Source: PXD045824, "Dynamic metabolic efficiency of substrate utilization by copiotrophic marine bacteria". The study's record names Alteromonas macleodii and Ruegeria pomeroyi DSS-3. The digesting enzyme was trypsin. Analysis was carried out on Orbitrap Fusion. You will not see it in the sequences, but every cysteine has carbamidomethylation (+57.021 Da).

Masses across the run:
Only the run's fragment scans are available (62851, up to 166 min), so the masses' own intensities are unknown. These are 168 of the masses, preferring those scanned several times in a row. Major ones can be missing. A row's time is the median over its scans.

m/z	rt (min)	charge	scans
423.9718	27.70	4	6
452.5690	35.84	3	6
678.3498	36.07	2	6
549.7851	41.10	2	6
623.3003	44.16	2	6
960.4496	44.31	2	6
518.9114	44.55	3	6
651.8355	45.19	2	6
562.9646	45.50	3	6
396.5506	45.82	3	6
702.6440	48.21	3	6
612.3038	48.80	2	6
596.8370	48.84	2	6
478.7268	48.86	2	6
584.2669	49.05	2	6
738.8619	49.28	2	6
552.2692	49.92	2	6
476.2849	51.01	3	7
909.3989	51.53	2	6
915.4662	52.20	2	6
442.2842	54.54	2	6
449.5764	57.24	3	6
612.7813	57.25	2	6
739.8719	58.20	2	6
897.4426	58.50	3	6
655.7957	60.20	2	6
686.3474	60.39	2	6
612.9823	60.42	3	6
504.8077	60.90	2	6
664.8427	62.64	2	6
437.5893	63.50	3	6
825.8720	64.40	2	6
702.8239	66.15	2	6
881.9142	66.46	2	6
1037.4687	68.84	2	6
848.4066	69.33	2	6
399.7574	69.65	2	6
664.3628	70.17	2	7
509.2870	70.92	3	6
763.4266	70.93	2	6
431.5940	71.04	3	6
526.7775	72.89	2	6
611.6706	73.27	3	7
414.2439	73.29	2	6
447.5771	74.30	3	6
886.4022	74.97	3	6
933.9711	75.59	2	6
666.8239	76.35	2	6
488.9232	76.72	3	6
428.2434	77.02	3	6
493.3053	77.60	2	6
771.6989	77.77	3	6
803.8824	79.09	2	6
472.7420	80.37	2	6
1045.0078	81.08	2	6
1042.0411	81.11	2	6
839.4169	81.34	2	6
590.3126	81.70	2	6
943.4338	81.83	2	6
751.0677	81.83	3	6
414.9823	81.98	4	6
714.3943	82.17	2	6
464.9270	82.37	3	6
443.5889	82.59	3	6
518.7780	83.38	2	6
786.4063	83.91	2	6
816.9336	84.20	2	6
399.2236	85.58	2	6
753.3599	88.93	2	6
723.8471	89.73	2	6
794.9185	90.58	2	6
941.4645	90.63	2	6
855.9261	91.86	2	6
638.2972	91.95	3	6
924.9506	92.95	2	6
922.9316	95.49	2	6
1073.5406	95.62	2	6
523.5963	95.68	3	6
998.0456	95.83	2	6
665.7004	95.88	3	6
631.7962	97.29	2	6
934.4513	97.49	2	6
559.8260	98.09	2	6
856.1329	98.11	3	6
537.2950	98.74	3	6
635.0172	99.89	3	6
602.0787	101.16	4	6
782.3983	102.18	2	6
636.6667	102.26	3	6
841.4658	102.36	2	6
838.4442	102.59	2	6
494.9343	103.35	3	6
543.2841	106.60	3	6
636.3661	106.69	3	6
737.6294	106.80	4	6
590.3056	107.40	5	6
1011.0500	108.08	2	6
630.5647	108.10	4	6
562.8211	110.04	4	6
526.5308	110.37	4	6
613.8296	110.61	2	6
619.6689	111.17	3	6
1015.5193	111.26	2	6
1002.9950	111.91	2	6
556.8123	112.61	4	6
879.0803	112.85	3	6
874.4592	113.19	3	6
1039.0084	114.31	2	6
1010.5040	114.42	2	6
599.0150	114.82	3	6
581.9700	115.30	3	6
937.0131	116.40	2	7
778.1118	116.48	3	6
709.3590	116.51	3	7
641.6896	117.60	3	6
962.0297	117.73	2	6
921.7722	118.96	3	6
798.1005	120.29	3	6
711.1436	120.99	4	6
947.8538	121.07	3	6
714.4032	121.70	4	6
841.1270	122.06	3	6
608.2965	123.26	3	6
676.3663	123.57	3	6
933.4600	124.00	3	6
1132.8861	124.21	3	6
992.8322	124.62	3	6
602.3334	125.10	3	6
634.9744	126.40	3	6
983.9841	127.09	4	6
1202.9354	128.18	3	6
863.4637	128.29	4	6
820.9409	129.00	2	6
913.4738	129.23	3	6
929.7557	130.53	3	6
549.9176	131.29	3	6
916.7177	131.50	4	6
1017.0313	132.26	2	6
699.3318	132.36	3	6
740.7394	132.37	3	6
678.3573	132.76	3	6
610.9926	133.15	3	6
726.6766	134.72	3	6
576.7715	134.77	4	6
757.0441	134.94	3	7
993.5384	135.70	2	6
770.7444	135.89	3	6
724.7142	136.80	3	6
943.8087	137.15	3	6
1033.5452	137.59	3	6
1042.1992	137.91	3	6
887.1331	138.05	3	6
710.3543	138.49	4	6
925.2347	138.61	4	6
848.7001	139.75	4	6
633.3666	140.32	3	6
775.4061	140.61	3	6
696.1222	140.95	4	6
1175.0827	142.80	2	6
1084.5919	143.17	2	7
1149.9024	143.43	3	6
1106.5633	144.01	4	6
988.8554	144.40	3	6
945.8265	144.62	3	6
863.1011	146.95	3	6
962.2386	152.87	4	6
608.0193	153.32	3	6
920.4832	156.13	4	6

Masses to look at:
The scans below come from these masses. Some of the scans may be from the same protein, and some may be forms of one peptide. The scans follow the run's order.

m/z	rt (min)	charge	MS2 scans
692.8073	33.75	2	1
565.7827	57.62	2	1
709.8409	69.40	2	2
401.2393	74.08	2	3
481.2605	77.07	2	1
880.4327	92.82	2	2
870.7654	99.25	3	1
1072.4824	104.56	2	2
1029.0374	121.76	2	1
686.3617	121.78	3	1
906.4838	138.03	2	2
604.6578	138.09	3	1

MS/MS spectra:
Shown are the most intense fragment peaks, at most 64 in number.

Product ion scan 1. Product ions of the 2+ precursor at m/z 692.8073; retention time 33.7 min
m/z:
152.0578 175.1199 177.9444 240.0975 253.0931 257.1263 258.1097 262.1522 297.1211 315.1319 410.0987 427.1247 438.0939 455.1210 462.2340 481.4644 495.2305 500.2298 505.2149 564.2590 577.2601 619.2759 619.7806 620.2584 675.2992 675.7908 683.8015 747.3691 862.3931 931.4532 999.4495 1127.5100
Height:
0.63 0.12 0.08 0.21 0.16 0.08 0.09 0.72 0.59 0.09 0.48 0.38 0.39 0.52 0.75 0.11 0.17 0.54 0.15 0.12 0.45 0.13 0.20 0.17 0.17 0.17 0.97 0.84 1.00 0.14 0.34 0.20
Peak annotations:
y(1) +R 175.1199
y(2) +S 262.1522
y(4) +AE 462.2340
y(5) +D 577.2601
y(7) +GI 747.3691
y(8) +D 862.3931
y(9) +H 999.4495
y(9)++ 500.2298
y(11) +GA 1127.5100
y(11)++ 564.2590
b(2) +EQ 258.1097
b(3) +G 315.1319
y(12)-NH3++ 619.7806
b(2)-H2O 240.0975
b(3)-H2O 297.1211
b(5)-H2O 505.2149
precursor-H2O++ 683.8015
int. HD 253.0931
int. QGA 257.1263
Putative peptide: EQGAHDGIDAESR
Assignment confidence: 50%
Other candidates: EQGAHDGLDAESR (confidence 50%)
The sequence fits with Ile and with Leu.
Source protein: MotA/TolQ/ExbB proton channel family protein (SPO3172, Q5LNN1)

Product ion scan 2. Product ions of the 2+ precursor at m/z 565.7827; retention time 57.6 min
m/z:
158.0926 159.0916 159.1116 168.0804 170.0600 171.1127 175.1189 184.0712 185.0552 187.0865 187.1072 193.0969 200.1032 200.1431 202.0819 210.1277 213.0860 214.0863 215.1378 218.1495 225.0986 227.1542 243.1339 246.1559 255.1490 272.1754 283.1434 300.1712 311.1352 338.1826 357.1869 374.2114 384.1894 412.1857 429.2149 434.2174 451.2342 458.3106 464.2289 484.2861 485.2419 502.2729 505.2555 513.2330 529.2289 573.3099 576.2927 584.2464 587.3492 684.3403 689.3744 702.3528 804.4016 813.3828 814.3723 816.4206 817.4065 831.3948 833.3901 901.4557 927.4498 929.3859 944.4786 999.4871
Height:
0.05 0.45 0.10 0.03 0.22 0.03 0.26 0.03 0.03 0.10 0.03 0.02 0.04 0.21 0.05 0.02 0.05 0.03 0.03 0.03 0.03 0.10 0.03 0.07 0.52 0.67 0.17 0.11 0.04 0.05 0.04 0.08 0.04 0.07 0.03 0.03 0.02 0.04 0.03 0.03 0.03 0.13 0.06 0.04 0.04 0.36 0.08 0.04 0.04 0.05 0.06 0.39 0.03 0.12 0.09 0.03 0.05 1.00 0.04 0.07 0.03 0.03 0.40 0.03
Peak annotations:
y(1) +R 175.1189
y(2) +A 246.1559
y(3) +Q 374.2114
y(4) +Q 502.2729
y(5) +A 573.3099
y(6) +E 702.3528
y(7) +E 831.3948
y(8) +L 944.4786
b(2) +WL 300.1712
b(3) +E 429.2149
y(1)-NH3 158.0926
y(3)-NH3 357.1869
y(4)-NH3 485.2419
y(6)-H2O 684.3403
y(7)-H2O 813.3828
y(7)-NH3 814.3723
y(8)-NH3 927.4498
y(8)-NH3++ 464.2289
a(2) 272.1754
int. AQ 200.1032
int. LE-CO 215.1378
int. LE 243.1339
immonium W 159.0916
Putative peptide: WLEEAQQAR
Assignment confidence: 99%
Source protein: Amino acid deaminase, putative (SPO0428, Q5LWB4)
Likely also present: NDPDLAAGMAR, 2+, precursor 565.77. Ions: y(4) 434.2174, y(5) 505.2555, y(6) 576.2927, y(7) 689.3744, y(8) 804.4016, y(9) 901.4557

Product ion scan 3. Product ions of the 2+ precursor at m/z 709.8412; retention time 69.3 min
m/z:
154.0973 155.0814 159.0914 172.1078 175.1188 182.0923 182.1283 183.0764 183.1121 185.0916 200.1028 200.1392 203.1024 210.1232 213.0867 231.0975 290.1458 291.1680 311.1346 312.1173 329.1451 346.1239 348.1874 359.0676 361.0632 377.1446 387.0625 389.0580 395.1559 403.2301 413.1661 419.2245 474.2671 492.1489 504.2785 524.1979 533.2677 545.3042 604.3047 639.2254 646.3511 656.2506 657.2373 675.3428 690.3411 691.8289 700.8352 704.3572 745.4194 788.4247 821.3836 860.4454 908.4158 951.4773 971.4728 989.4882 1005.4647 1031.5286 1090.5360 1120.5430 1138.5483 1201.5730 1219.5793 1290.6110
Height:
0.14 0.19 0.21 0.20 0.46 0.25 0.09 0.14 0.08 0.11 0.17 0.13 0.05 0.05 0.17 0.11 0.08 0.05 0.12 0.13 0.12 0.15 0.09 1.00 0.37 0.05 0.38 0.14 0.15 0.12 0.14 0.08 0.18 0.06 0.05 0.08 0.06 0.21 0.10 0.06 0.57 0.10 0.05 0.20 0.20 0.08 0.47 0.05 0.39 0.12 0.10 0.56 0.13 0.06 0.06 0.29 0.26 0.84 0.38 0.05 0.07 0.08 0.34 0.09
Peak annotations:
y(1) +R 175.1188
y(2) +D 290.1458
y(3) +L 403.2301
y(4) +A 474.2671
y(5) +A 545.3042
y(6) +T 646.3511
y(7) +V 745.4194
y(8) +D 860.4454
y(9) +E 989.4882
y(10) +T 1090.5360
y(11) +E 1219.5793
y(12) +A 1290.6110
b(2) +QA 200.1028
b(3) +E 329.1451
y(9)-H2O 971.4728
y(11)-H2O 1201.5730
b(2)-H2O 182.0923
b(2)-NH3 183.0764
b(3)-H2O 311.1346
b(3)-NH3 312.1173
b(4)-NH3 413.1661
b(6)-H2O 656.2506
b(6)-NH3 657.2373
a(2) 172.1078
precursor-H2O++ 700.8352
int. ET-CO 203.1024
int. ET-H2O 213.0867
int. ET 231.0975
int. TED 346.1239
Putative peptide: QAETEDVTAALDR
Assignment confidence: 99%
Source protein: MotA/TolQ/ExbB proton channel family protein (SPO3172, Q5LNN1)
Likely also present: QVQAARPDTSTWLAANAGSGK, 3+, precursor 710.36. Ions: y(3) 291.1680, y(4) 348.1874, y(5) 419.2245, y(6) 533.2677, y(7) 604.3047, y(8) 675.3428, y(9) 788.4247

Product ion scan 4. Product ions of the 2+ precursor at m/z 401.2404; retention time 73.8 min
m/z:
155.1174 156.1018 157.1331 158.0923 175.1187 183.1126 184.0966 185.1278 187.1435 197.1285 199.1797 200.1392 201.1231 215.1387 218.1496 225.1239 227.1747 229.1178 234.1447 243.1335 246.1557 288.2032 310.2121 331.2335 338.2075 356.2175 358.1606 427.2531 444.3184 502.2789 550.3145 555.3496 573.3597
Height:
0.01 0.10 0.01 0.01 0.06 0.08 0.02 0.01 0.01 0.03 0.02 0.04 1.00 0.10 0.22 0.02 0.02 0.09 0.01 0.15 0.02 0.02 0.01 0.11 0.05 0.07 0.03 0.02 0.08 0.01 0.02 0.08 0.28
Peak annotations:
y(2) +AK 218.1496
y(3) +L 331.2335
y(4) +L 444.3184
y(5) +E 573.3597
b(2) +DI 229.1178
b(3) +E 358.1606
y(2)-H2O 200.1392
y(5)-H2O 555.3496
a(2) 201.1231
int. LA-CO 157.1331
int. LA 185.1278
int. LL-CO 199.1797
int. IE-CO 215.1387
int. IE-H2O 225.1239
int. LL 227.1747
int. IE 243.1335
int. IEL-H2O 338.2075
int. IEL 356.2175
int. ELLA 427.2531
Putative peptide: DIELLAK
Assignment confidence: 98%
Source protein: MotA/TolQ/ExbB proton channel family protein (SPO3172, Q5LNN1)

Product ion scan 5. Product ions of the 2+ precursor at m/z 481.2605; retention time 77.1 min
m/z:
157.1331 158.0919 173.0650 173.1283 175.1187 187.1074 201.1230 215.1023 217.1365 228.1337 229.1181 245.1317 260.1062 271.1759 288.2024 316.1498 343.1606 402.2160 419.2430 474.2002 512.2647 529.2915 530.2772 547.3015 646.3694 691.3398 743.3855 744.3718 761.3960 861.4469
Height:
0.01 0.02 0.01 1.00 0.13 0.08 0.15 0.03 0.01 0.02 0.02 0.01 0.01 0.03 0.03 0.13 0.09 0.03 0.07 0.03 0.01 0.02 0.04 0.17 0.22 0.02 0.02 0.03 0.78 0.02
Peak annotations:
y(1) +R 175.1187
y(2) +L 288.2024
y(3) +M 419.2430
y(4) +Q 547.3015
y(5) +V 646.3694
y(6) +D 761.3960
b(2) +SI 201.1230
b(3) +D 316.1498
y(1)-NH3 158.0919
y(2)-NH3 271.1759
y(3)-NH3 402.2160
y(4)-H2O 529.2915
y(4)-NH3 530.2772
y(6)-H2O 743.3855
y(6)-NH3 744.3718
a(2) 173.1283
int. DV-CO 187.1074
int. DV 215.1023
int. ML-CO 217.1365
int. VQ 228.1337
int. ID 229.1181
int. ML 245.1317
int. QM 260.1062
int. DVQ 343.1606
int. DVQM 474.2002
Putative peptide: SIDVQMLR
Assignment confidence: 99%
Source protein: MotA/TolQ/ExbB proton channel family protein (SPO3172, Q5LNN1)

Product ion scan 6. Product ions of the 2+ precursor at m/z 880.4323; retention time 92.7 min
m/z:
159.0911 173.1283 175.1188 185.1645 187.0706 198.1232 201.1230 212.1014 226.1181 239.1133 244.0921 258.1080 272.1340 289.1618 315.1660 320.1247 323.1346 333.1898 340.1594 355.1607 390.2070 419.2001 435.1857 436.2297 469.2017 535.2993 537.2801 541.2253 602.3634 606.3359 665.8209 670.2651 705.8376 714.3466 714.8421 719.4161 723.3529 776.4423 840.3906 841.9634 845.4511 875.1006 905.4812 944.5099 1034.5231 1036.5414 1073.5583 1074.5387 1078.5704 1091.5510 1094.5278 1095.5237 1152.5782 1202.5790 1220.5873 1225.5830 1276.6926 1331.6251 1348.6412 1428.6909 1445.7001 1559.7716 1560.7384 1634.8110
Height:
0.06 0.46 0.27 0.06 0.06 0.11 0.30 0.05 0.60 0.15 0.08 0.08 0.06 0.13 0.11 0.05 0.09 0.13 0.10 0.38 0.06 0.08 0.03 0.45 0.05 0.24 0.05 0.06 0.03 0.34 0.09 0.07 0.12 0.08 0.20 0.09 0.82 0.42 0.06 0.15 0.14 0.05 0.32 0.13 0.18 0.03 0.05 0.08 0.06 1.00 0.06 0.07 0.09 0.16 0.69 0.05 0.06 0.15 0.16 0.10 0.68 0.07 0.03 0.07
Peak annotations:
y(1) +R 175.1188
y(2) +N 289.1618
y(3) +F 436.2297
y(4) +V 535.2993
y(5) +A 606.3359
y(6) +L 719.4161
y(7) +G 776.4423
y(8) +E 905.4812
y(9) +E 1034.5231
y(10) +G 1091.5510
y(11) +E 1220.5873
y(12) +Q 1348.6412
y(13) +P 1445.7001
y(13)++ 723.3529
b(2) +SL 201.1230
b(3) +N 315.1660
y(2)-NH3 272.1340
y(3)-NH3 419.2001
y(11)-H2O 1202.5790
y(12)-NH3 1331.6251
y(12)-H2O++ 665.8209
y(13)-H2O++ 714.3466
y(13)-NH3++ 714.8421
a(2) 173.1283
int. EG 187.0706
int. PQ-CO 198.1232
int. NP 212.1014
int. PQ 226.1181
int. QE 258.1080
int. NPQ 340.1594
int. PQE 355.1607
int. NPQE 469.2017
int. PQEGE 541.2253
int. PQEGEE 670.2651
Putative peptide: SLNPQEGEEGLAVFNR
Assignment confidence: 99%
Source protein: MotA/TolQ/ExbB proton channel family protein (SPO3172, Q5LNN1)
Likely also present: HTVAQANATLDENGKFVNELVNTR, 3+, precursor 881.11. Ions: b(2) 239.1133, y(3) 390.2070, b(5) 537.2801, y(5) 602.3634, y(7) 845.4511, y(8) 944.5099, y(11) 1276.6926, y(14) 1634.8110

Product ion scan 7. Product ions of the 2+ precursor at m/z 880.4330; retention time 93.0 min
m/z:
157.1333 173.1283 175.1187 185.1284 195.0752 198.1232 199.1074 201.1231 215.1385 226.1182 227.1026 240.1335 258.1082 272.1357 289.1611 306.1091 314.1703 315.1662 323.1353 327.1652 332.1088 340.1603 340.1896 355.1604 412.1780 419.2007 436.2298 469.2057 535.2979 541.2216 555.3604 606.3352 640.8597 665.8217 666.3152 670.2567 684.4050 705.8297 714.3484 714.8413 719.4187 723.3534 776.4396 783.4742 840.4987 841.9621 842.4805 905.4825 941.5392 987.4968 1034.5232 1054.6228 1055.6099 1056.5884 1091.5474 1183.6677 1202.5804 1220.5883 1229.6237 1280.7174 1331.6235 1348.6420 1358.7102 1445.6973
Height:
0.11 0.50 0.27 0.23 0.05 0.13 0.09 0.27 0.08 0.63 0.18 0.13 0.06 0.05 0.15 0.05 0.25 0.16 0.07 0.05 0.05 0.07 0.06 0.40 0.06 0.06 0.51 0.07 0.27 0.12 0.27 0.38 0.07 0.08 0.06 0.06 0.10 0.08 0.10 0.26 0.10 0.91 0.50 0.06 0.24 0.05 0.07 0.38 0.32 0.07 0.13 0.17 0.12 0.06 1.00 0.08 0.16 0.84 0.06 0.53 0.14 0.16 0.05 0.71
Same precursor as scan 6 and at about the same time. Shared peaks include that scan's y(7), y(8), y(9), y(10), y(11), y(12), y(13) and y(13)++.
Peak annotations:
y(1) +R 175.1187
y(2) +N 289.1611
y(3) +F 436.2298
y(4) +V 535.2979
y(5) +A 606.3352
y(6) +L 719.4187
y(7) +G 776.4396
y(8) +E 905.4825
y(9) +E 1034.5232
y(10) +G 1091.5474
y(11) +E 1220.5883
y(12) +Q 1348.6420
y(13) +P 1445.6973
y(13)++ 723.3534
b(2) +SL 201.1231
b(3) +N 315.1662
y(2)-NH3 272.1357
y(3)-NH3 419.2007
y(11)-H2O 1202.5804
y(12)-NH3 1331.6235
y(12)-H2O++ 665.8217
y(12)-NH3++ 666.3152
y(13)-H2O++ 714.3484
y(13)-NH3++ 714.8413
a(2) 173.1283
int. PQ-CO 198.1232
int. PQ 226.1182
int. QE 258.1082
int. NPQ 340.1603
int. PQE 355.1604
int. NPQE 469.2057
int. PQEGE 541.2216
Putative peptide: SLNPQEGEEGLAVFNR
Assignment confidence: 99%
Source protein: MotA/TolQ/ExbB proton channel family protein (SPO3172, Q5LNN1)
Likely also present: LAELTKDSEIEKPELTGVEPAVLR, 3+, precursor 879.81. Ions: b(2) 185.1284, b(3) 314.1703, y(5) 555.3604, y(6) 684.4050, y(7) 783.4742, y(9) 941.5392, b(9) 987.4968, y(10) 1054.6228, y(11) 1183.6677, b(11) 1229.6237, y(12) 1280.7174

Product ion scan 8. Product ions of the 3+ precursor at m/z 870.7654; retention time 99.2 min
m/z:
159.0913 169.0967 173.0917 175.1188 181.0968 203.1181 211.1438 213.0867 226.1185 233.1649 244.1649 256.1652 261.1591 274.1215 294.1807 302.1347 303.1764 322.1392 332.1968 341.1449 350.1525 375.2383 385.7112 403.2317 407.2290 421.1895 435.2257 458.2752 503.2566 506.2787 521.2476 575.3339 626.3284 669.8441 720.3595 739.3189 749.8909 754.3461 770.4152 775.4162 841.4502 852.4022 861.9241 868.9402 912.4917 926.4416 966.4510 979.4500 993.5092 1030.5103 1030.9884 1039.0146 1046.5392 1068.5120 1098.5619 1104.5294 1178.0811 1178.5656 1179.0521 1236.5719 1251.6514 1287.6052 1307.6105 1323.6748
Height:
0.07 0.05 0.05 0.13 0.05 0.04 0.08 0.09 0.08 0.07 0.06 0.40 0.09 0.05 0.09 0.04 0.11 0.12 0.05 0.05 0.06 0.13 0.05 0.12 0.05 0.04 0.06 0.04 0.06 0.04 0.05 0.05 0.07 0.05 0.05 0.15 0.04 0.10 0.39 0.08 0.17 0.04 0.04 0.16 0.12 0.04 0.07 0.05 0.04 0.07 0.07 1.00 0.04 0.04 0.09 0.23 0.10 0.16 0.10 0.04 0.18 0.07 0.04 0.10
Peak annotations:
y(1) +R 175.1188
y(3) +GA 303.1764
y(5) +AE 503.2566
y(8) +PAV 770.4152
y(8)++ 385.7112
y(9) +A 841.4502
y(10) +A 912.4917
y(11) +W 1098.5619
y(13) +PQ 1323.6748
y(17)++ 868.9402
y(18)++ +D 926.4416
y(20)++ +PQ 1039.0146
y(21)++ +M 1104.5294
y(22)++ +F 1178.0811
b(3) +AAL 256.1652
b(4) +F 403.2317
b(12) 1287.6052
y(20)-NH3++ 1030.5103
a(4) 375.2383
int. AP 169.0967
int. PQ 226.1185
int. LF-CO 233.1649
int. LF 261.1591
int. ALF 332.1968
int. PQD 341.1449
immonium W 159.0913
Putative peptide: AALFMPQDGRAEPQWAAPAVAEGAR
Assignment confidence: 99%
Source protein: Amino acid deaminase, putative (SPO0428, Q5LWB4)

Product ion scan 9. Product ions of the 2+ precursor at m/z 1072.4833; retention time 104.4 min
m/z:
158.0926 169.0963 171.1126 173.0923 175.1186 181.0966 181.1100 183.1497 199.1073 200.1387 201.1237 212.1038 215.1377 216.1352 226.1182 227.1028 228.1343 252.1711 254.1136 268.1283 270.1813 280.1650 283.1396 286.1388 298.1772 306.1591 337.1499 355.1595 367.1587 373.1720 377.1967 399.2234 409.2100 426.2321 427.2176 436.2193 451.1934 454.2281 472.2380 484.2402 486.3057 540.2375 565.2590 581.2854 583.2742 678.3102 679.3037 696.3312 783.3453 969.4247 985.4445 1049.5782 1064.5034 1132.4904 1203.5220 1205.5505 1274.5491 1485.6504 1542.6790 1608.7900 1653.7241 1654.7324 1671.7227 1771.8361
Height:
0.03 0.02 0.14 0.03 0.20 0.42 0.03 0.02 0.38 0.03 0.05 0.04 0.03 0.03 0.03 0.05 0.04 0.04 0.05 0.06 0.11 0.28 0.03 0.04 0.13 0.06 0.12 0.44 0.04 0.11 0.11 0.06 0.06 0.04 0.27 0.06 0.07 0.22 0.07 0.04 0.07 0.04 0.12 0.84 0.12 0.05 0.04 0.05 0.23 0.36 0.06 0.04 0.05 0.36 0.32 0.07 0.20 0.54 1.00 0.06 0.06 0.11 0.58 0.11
Peak annotations:
y(1) +R 175.1186
y(2) +M 306.1591
y(3) +A 377.1967
y(5) +GF 581.2854
y(7) +SD 783.3453
y(8) +W 969.4247
y(9) +Y 1132.4904
y(10) +A 1203.5220
y(13) +PNA 1485.6504
y(14) +G 1542.6790
y(15) +E 1671.7227
b(4) 373.1720
b(5) +V 472.2380
y(1)-NH3 158.0926
y(15)-H2O 1653.7241
b(3)-H2O 254.1136
b(4)-H2O 355.1595
b(5)-H2O 454.2281
b(6)-H2O 583.2742
int. PT-CO 171.1126
int. PT-H2O 181.0966
int. PT 199.1073
int. TV 201.1237
int. PN 212.1038
int. SPT-H2O 268.1283
int. PTV-H2O 280.1650
int. PNA 283.1396
int. SPT 286.1388
int. PTV 298.1772
int. PTVE 427.2176
int. PTVEG 484.2402
y(15)-H2O isotope 1654.7324
Putative peptide: SSPTVEGPNAAYWSDGFAMR selected as M+1
Assignment confidence: 99%
Source protein: Amino acid deaminase, putative (SPO0428, Q5LWB4)

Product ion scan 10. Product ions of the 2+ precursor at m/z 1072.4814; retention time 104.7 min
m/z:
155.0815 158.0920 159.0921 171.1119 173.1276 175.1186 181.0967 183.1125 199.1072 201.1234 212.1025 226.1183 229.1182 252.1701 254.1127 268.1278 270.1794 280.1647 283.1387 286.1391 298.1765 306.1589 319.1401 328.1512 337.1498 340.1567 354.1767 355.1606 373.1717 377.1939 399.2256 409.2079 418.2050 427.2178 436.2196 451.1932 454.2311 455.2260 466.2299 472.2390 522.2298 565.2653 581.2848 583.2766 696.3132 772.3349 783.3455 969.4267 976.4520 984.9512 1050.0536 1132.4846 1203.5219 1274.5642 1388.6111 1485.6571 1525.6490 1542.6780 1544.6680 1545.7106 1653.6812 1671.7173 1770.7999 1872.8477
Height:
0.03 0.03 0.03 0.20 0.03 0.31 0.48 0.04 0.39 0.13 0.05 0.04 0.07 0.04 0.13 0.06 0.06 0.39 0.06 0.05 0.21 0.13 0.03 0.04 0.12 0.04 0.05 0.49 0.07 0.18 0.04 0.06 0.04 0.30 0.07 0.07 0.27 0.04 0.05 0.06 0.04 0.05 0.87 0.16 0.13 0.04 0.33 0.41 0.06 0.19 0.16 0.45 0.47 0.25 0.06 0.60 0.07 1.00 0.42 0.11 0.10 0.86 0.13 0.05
Peak annotations:
y(1) +R 175.1186
y(2) +M 306.1589
y(3) +A 377.1939
y(5) +GF 581.2848
y(6) +D 696.3132
y(7) +S 783.3455
y(8) +W 969.4267
y(9) +Y 1132.4846
y(10) +A 1203.5219
y(11) +A 1274.5642
y(12) +N 1388.6111
y(13) +P 1485.6571
y(14) +G 1542.6780
y(15) +E 1671.7173
y(16) +V 1770.7999
y(18)++ +PT 984.9512
b(4) 373.1717
b(5) +V 472.2390
y(1)-NH3 158.0920
y(14)-NH3 1525.6490
b(3)-H2O 254.1127
b(4)-H2O 355.1606
b(5)-H2O 454.2311
b(6)-H2O 583.2766
b(15)-H2O 1544.6680
int. GP 155.0815
int. PT-CO 171.1119
int. TV-CO 173.1276
int. PT-H2O 181.0967
int. TV-H2O 183.1125
int. PT 199.1072
int. TV 201.1234
int. PN 212.1025
int. VE 229.1182
int. SPT-H2O 268.1278
int. PTV-H2O 280.1647
int. PNA 283.1387
int. SPT 286.1391
int. PTV 298.1765
int. PNAA 354.1767
int. PTVE 427.2178
immonium W 159.0921
Putative peptide: SSPTVEGPNAAYWSDGFAMR selected as M+1
Assignment confidence: 99%
Source protein: Amino acid deaminase, putative (SPO0428, Q5LWB4)

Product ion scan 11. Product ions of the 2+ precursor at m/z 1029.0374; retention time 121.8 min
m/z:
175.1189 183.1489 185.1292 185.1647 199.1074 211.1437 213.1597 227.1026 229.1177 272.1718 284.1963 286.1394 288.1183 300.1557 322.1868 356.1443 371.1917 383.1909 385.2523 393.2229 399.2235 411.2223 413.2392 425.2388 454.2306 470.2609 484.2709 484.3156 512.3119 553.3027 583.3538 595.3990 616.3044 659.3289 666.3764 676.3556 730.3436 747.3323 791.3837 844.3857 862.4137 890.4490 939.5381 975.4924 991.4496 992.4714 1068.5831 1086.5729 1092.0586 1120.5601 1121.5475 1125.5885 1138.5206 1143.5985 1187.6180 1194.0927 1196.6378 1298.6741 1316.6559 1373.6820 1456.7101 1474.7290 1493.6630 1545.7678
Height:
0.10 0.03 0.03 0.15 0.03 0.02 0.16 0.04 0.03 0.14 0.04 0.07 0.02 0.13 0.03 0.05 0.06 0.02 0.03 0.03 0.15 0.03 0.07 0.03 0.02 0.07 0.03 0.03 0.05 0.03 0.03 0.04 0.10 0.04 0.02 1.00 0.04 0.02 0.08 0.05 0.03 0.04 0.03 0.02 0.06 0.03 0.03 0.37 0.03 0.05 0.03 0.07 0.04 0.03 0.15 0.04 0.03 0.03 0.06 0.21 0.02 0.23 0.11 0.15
Peak annotations:
y(1) +R 175.1189
y(2) +F 322.1868
y(3) +A 393.2229
y(5) +PW 676.3556
y(6) +D 791.3837
y(7) +V 890.4490
y(9) +PV 1086.5729
y(10) +T 1187.6180
y(11) +E 1316.6559
y(12) +G 1373.6820
y(13) +T 1474.7290
y(14) +A 1545.7678
b(2) +LV 213.1597
b(3) +A 284.1963
b(4) +D 399.2235
b(5) +L 512.3119
y(5)-NH3 659.3289
y(13)-H2O 1456.7101
b(7)-H2O 666.3764
a(2) 185.1647
a(5) 484.3156
int. LA 185.1292
int. TP 199.1074
int. DL 229.1177
int. VAD 286.1394
int. TGE 288.1183
int. ADL 300.1557
int. ADLA 371.1917
int. PVVD 411.2223
Putative peptide: LVADLATGETPVVDPWAFR
Assignment confidence: 99%
Source protein: Amino acid deaminase, putative (SPO0428, Q5LWB4)

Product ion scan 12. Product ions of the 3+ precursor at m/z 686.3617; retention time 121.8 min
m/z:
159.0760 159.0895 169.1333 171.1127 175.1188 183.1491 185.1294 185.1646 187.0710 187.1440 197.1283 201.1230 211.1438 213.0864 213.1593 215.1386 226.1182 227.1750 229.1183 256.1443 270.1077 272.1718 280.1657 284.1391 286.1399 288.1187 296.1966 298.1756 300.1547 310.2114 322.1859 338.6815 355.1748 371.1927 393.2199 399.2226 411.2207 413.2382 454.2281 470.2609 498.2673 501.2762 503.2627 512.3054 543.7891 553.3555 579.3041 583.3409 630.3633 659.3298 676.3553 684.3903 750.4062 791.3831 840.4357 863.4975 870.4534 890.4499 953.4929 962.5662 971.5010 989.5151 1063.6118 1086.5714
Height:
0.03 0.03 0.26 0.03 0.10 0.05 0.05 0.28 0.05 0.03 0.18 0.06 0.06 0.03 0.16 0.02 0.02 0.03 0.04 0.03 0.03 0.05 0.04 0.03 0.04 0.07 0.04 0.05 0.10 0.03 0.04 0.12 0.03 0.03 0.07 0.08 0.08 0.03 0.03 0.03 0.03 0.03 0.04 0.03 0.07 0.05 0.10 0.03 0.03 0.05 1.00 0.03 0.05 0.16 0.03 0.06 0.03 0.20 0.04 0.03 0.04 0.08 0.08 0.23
Same neutral mass as scan 11, in a different charge state and at about the same time. Recurring here: scan 11's b(5), y(1), y(2), y(3), y(5), y(6), y(7) and y(9).
Peak annotations:
y(1) +R 175.1188
y(2) +F 322.1859
y(3) +A 393.2199
y(4) +W 579.3041
y(5) +P 676.3553
y(5)++ 338.6815
y(6) +D 791.3831
y(7) +V 890.4499
y(8) +V 989.5151
y(9) +P 1086.5714
y(9)++ 543.7891
b(2) +LV 213.1593
b(4) +AD 399.2226
b(5) +L 512.3054
b(6) +A 583.3409
b(7) +T 684.3903
b(9) +GE 870.4534
b(10) +T 971.5010
y(5)-NH3 659.3298
b(10)-H2O 953.4929
a(2) 185.1646
int. TG 159.0760
int. PV-CO 169.1333
int. VA 171.1127
int. LA 185.1294
int. AD 187.0710
int. PV 197.1283
int. DL-CO 201.1230
int. DP 213.0864
int. DL 229.1183
int. PW-CO 256.1443
int. TGE-H2O 270.1077
int. TPV-H2O 280.1657
int. PW 284.1391
int. VAD 286.1399
int. TGE 288.1187
int. PVV 296.1966
int. TPV 298.1756
int. ADL 300.1547
int. PWA 355.1748
int. ADLA 371.1927
int. PVVD 411.2207
immonium W 159.0895
Putative peptide: LVADLATGETPVVDPWAFR
Assignment confidence: 99%
Source protein: Amino acid deaminase, putative (SPO0428, Q5LWB4)

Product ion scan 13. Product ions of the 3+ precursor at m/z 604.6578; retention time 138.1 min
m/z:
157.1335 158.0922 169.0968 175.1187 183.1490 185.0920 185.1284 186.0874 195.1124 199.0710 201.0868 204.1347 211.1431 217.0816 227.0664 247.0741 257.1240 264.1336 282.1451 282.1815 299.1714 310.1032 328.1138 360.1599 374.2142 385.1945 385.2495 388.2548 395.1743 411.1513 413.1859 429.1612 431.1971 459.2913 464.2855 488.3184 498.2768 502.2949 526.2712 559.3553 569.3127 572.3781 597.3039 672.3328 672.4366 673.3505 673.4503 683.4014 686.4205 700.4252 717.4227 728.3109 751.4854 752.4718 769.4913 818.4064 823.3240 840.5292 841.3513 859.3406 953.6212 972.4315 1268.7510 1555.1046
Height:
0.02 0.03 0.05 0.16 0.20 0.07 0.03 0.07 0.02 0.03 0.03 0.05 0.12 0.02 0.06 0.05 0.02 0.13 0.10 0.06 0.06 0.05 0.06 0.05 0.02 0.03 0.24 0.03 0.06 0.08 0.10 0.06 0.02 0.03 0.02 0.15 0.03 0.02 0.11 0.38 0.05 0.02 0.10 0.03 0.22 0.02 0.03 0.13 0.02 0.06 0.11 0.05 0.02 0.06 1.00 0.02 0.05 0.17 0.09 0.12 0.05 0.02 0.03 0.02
Peak annotations:
y(1) +R 175.1187
y(4) +SLL 488.3184
y(5) +A 559.3553
y(6) +L 672.4366
y(7) +P 769.4913
y(7)++ 385.2495
y(8) +A 840.5292
y(9) +L 953.6212
y(13)++ 683.4014
b(7) 728.3109
b(8) +M 859.3406
b(9) +L 972.4315
y(1)-NH3 158.0922
y(7)-H2O 751.4854
y(7)-NH3 752.4718
b(2)-H2O 227.0664
b(3)-H2O 328.1138
b(4)-H2O 429.1612
a(2) 217.0816
int. LA-CO 157.1335
int. AP 169.0968
int. PL-CO 183.1490
int. PS 185.0920
int. LA 185.1284
int. PP 195.1124
int. PL 211.1431
int. PPS-H2O 264.1336
int. PPS 282.1451
int. LAP 282.1815
int. PPSM 413.1859
int. PPSML 526.2712
int. PPSMLA 597.3039
Putative peptide: EDTTPPSMLAPLASLLR
Assignment confidence: 99%
Source protein: MotA/TolQ/ExbB proton channel family protein (SPO3172, Q5LNN1)
Likely also present: MDLIAQLEAEQIAALGK, 3+, precursor 605.33. Ions: y(2) 204.1347, b(2) 247.0741, b(3) 360.1599, y(4) 388.2548, y(5) 459.2913, y(6) 572.3781, b(6) 672.3328

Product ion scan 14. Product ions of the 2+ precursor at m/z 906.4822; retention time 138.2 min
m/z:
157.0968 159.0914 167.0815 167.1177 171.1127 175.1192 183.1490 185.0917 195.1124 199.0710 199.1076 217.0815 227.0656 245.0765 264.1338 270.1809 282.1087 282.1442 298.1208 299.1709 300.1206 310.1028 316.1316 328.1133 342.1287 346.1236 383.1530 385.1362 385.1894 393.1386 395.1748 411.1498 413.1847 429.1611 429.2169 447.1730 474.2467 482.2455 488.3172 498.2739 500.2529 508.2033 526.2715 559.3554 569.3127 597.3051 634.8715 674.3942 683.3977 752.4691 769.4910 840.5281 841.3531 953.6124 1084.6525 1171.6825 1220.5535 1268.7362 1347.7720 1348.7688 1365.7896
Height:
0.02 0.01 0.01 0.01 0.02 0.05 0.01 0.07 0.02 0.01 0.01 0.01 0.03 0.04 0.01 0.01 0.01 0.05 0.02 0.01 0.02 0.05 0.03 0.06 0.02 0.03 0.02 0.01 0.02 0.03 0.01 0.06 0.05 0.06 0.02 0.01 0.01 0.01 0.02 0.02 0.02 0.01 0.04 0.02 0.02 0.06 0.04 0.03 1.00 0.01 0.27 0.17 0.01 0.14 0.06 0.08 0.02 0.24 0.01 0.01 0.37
Same neutral mass as scan 13, at another charge and at about the same time. Shared peaks include that scan's y(1), y(4), y(5), y(7), y(8), y(9) and y(13)++.
Peak annotations:
y(1) +R 175.1192
y(4) +SLL 488.3172
y(5) +A 559.3554
y(7) +PL 769.4910
y(8) +A 840.5281
y(9) +L 953.6124
y(10) +M 1084.6525
y(11) +S 1171.6825
y(12) +P 1268.7362
y(12)++ 634.8715
y(13) +P 1365.7896
y(13)++ 683.3977
b(2) +ED 245.0765
b(3) +T 346.1236
b(4) +T 447.1730
y(7)-NH3 752.4691
y(13)-H2O 1347.7720
y(13)-NH3 1348.7688
y(13)-H2O++ 674.3942
b(2)-H2O 227.0656
b(3)-H2O 328.1133
b(4)-H2O 429.1611
a(2) 217.0815
int. PS-CO 157.0968
int. PS-H2O 167.0815
int. PP-CO 167.1177
int. TP-CO 171.1127
int. PS 185.0917
int. PP 195.1124
int. TP 199.1076
int. PPS-H2O 264.1338
int. PPS 282.1442
int. PSM-H2O 298.1208
int. PSM 316.1316
int. PPSM 413.1847
int. PSML 429.2169
int. PSMLA 500.2529
int. PPSML 526.2715
int. PPSMLA 597.3051
Putative peptide: EDTTPPSMLAPLASLLR
Assignment confidence: 99%
Source protein: MotA/TolQ/ExbB proton channel family protein (SPO3172, Q5LNN1)

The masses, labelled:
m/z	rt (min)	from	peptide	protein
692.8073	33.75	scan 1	EQGAHDGIDAESR (I or L uncertain)	MotA/TolQ/ExbB proton channel family protein (Q5LNN1)
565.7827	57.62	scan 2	WLEEAQQAR	Amino acid deaminase, putative (Q5LWB4)
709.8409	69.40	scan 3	QAETEDVTAALDR	MotA/TolQ/ExbB proton channel family protein (Q5LNN1)
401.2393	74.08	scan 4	DIELLAK	MotA/TolQ/ExbB proton channel family protein (Q5LNN1)
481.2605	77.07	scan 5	SIDVQMLR	MotA/TolQ/ExbB proton channel family protein (Q5LNN1)
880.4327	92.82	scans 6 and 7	SLNPQEGEEGLAVFNR	MotA/TolQ/ExbB proton channel family protein (Q5LNN1)
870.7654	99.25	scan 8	AALFMPQDGRAEPQWAAPAVAEGAR	Amino acid deaminase, putative (Q5LWB4)
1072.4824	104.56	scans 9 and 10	SSPTVEGPNAAYWSDGFAMR selected as M+1	Amino acid deaminase, putative (Q5LWB4)
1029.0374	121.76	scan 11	LVADLATGETPVVDPWAFR	Amino acid deaminase, putative (Q5LWB4)
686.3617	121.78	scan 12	LVADLATGETPVVDPWAFR	Amino acid deaminase, putative (Q5LWB4)
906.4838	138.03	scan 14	EDTTPPSMLAPLASLLR	MotA/TolQ/ExbB proton channel family protein (Q5LNN1)
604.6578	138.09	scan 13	EDTTPPSMLAPLASLLR	MotA/TolQ/ExbB proton channel family protein (Q5LNN1)

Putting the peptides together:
- Scans 1, 3, 4, 5, 6, 7, 13 and 14: 6 peptides of MotA/TolQ/ExbB proton channel family protein (SPO3172, Q5LNN1). These scans cover residues 89-105, 168-183, 301-313, 327-339, 344-351 and 370-376 of its 393 residues.
- Scans 2, 8, 9, 10, 11 and 12: 4 peptides of Amino acid deaminase, putative (SPO0428, Q5LWB4). These scans cover residues 150-174, 242-261, 310-318 and 409-427 of its 443 residues.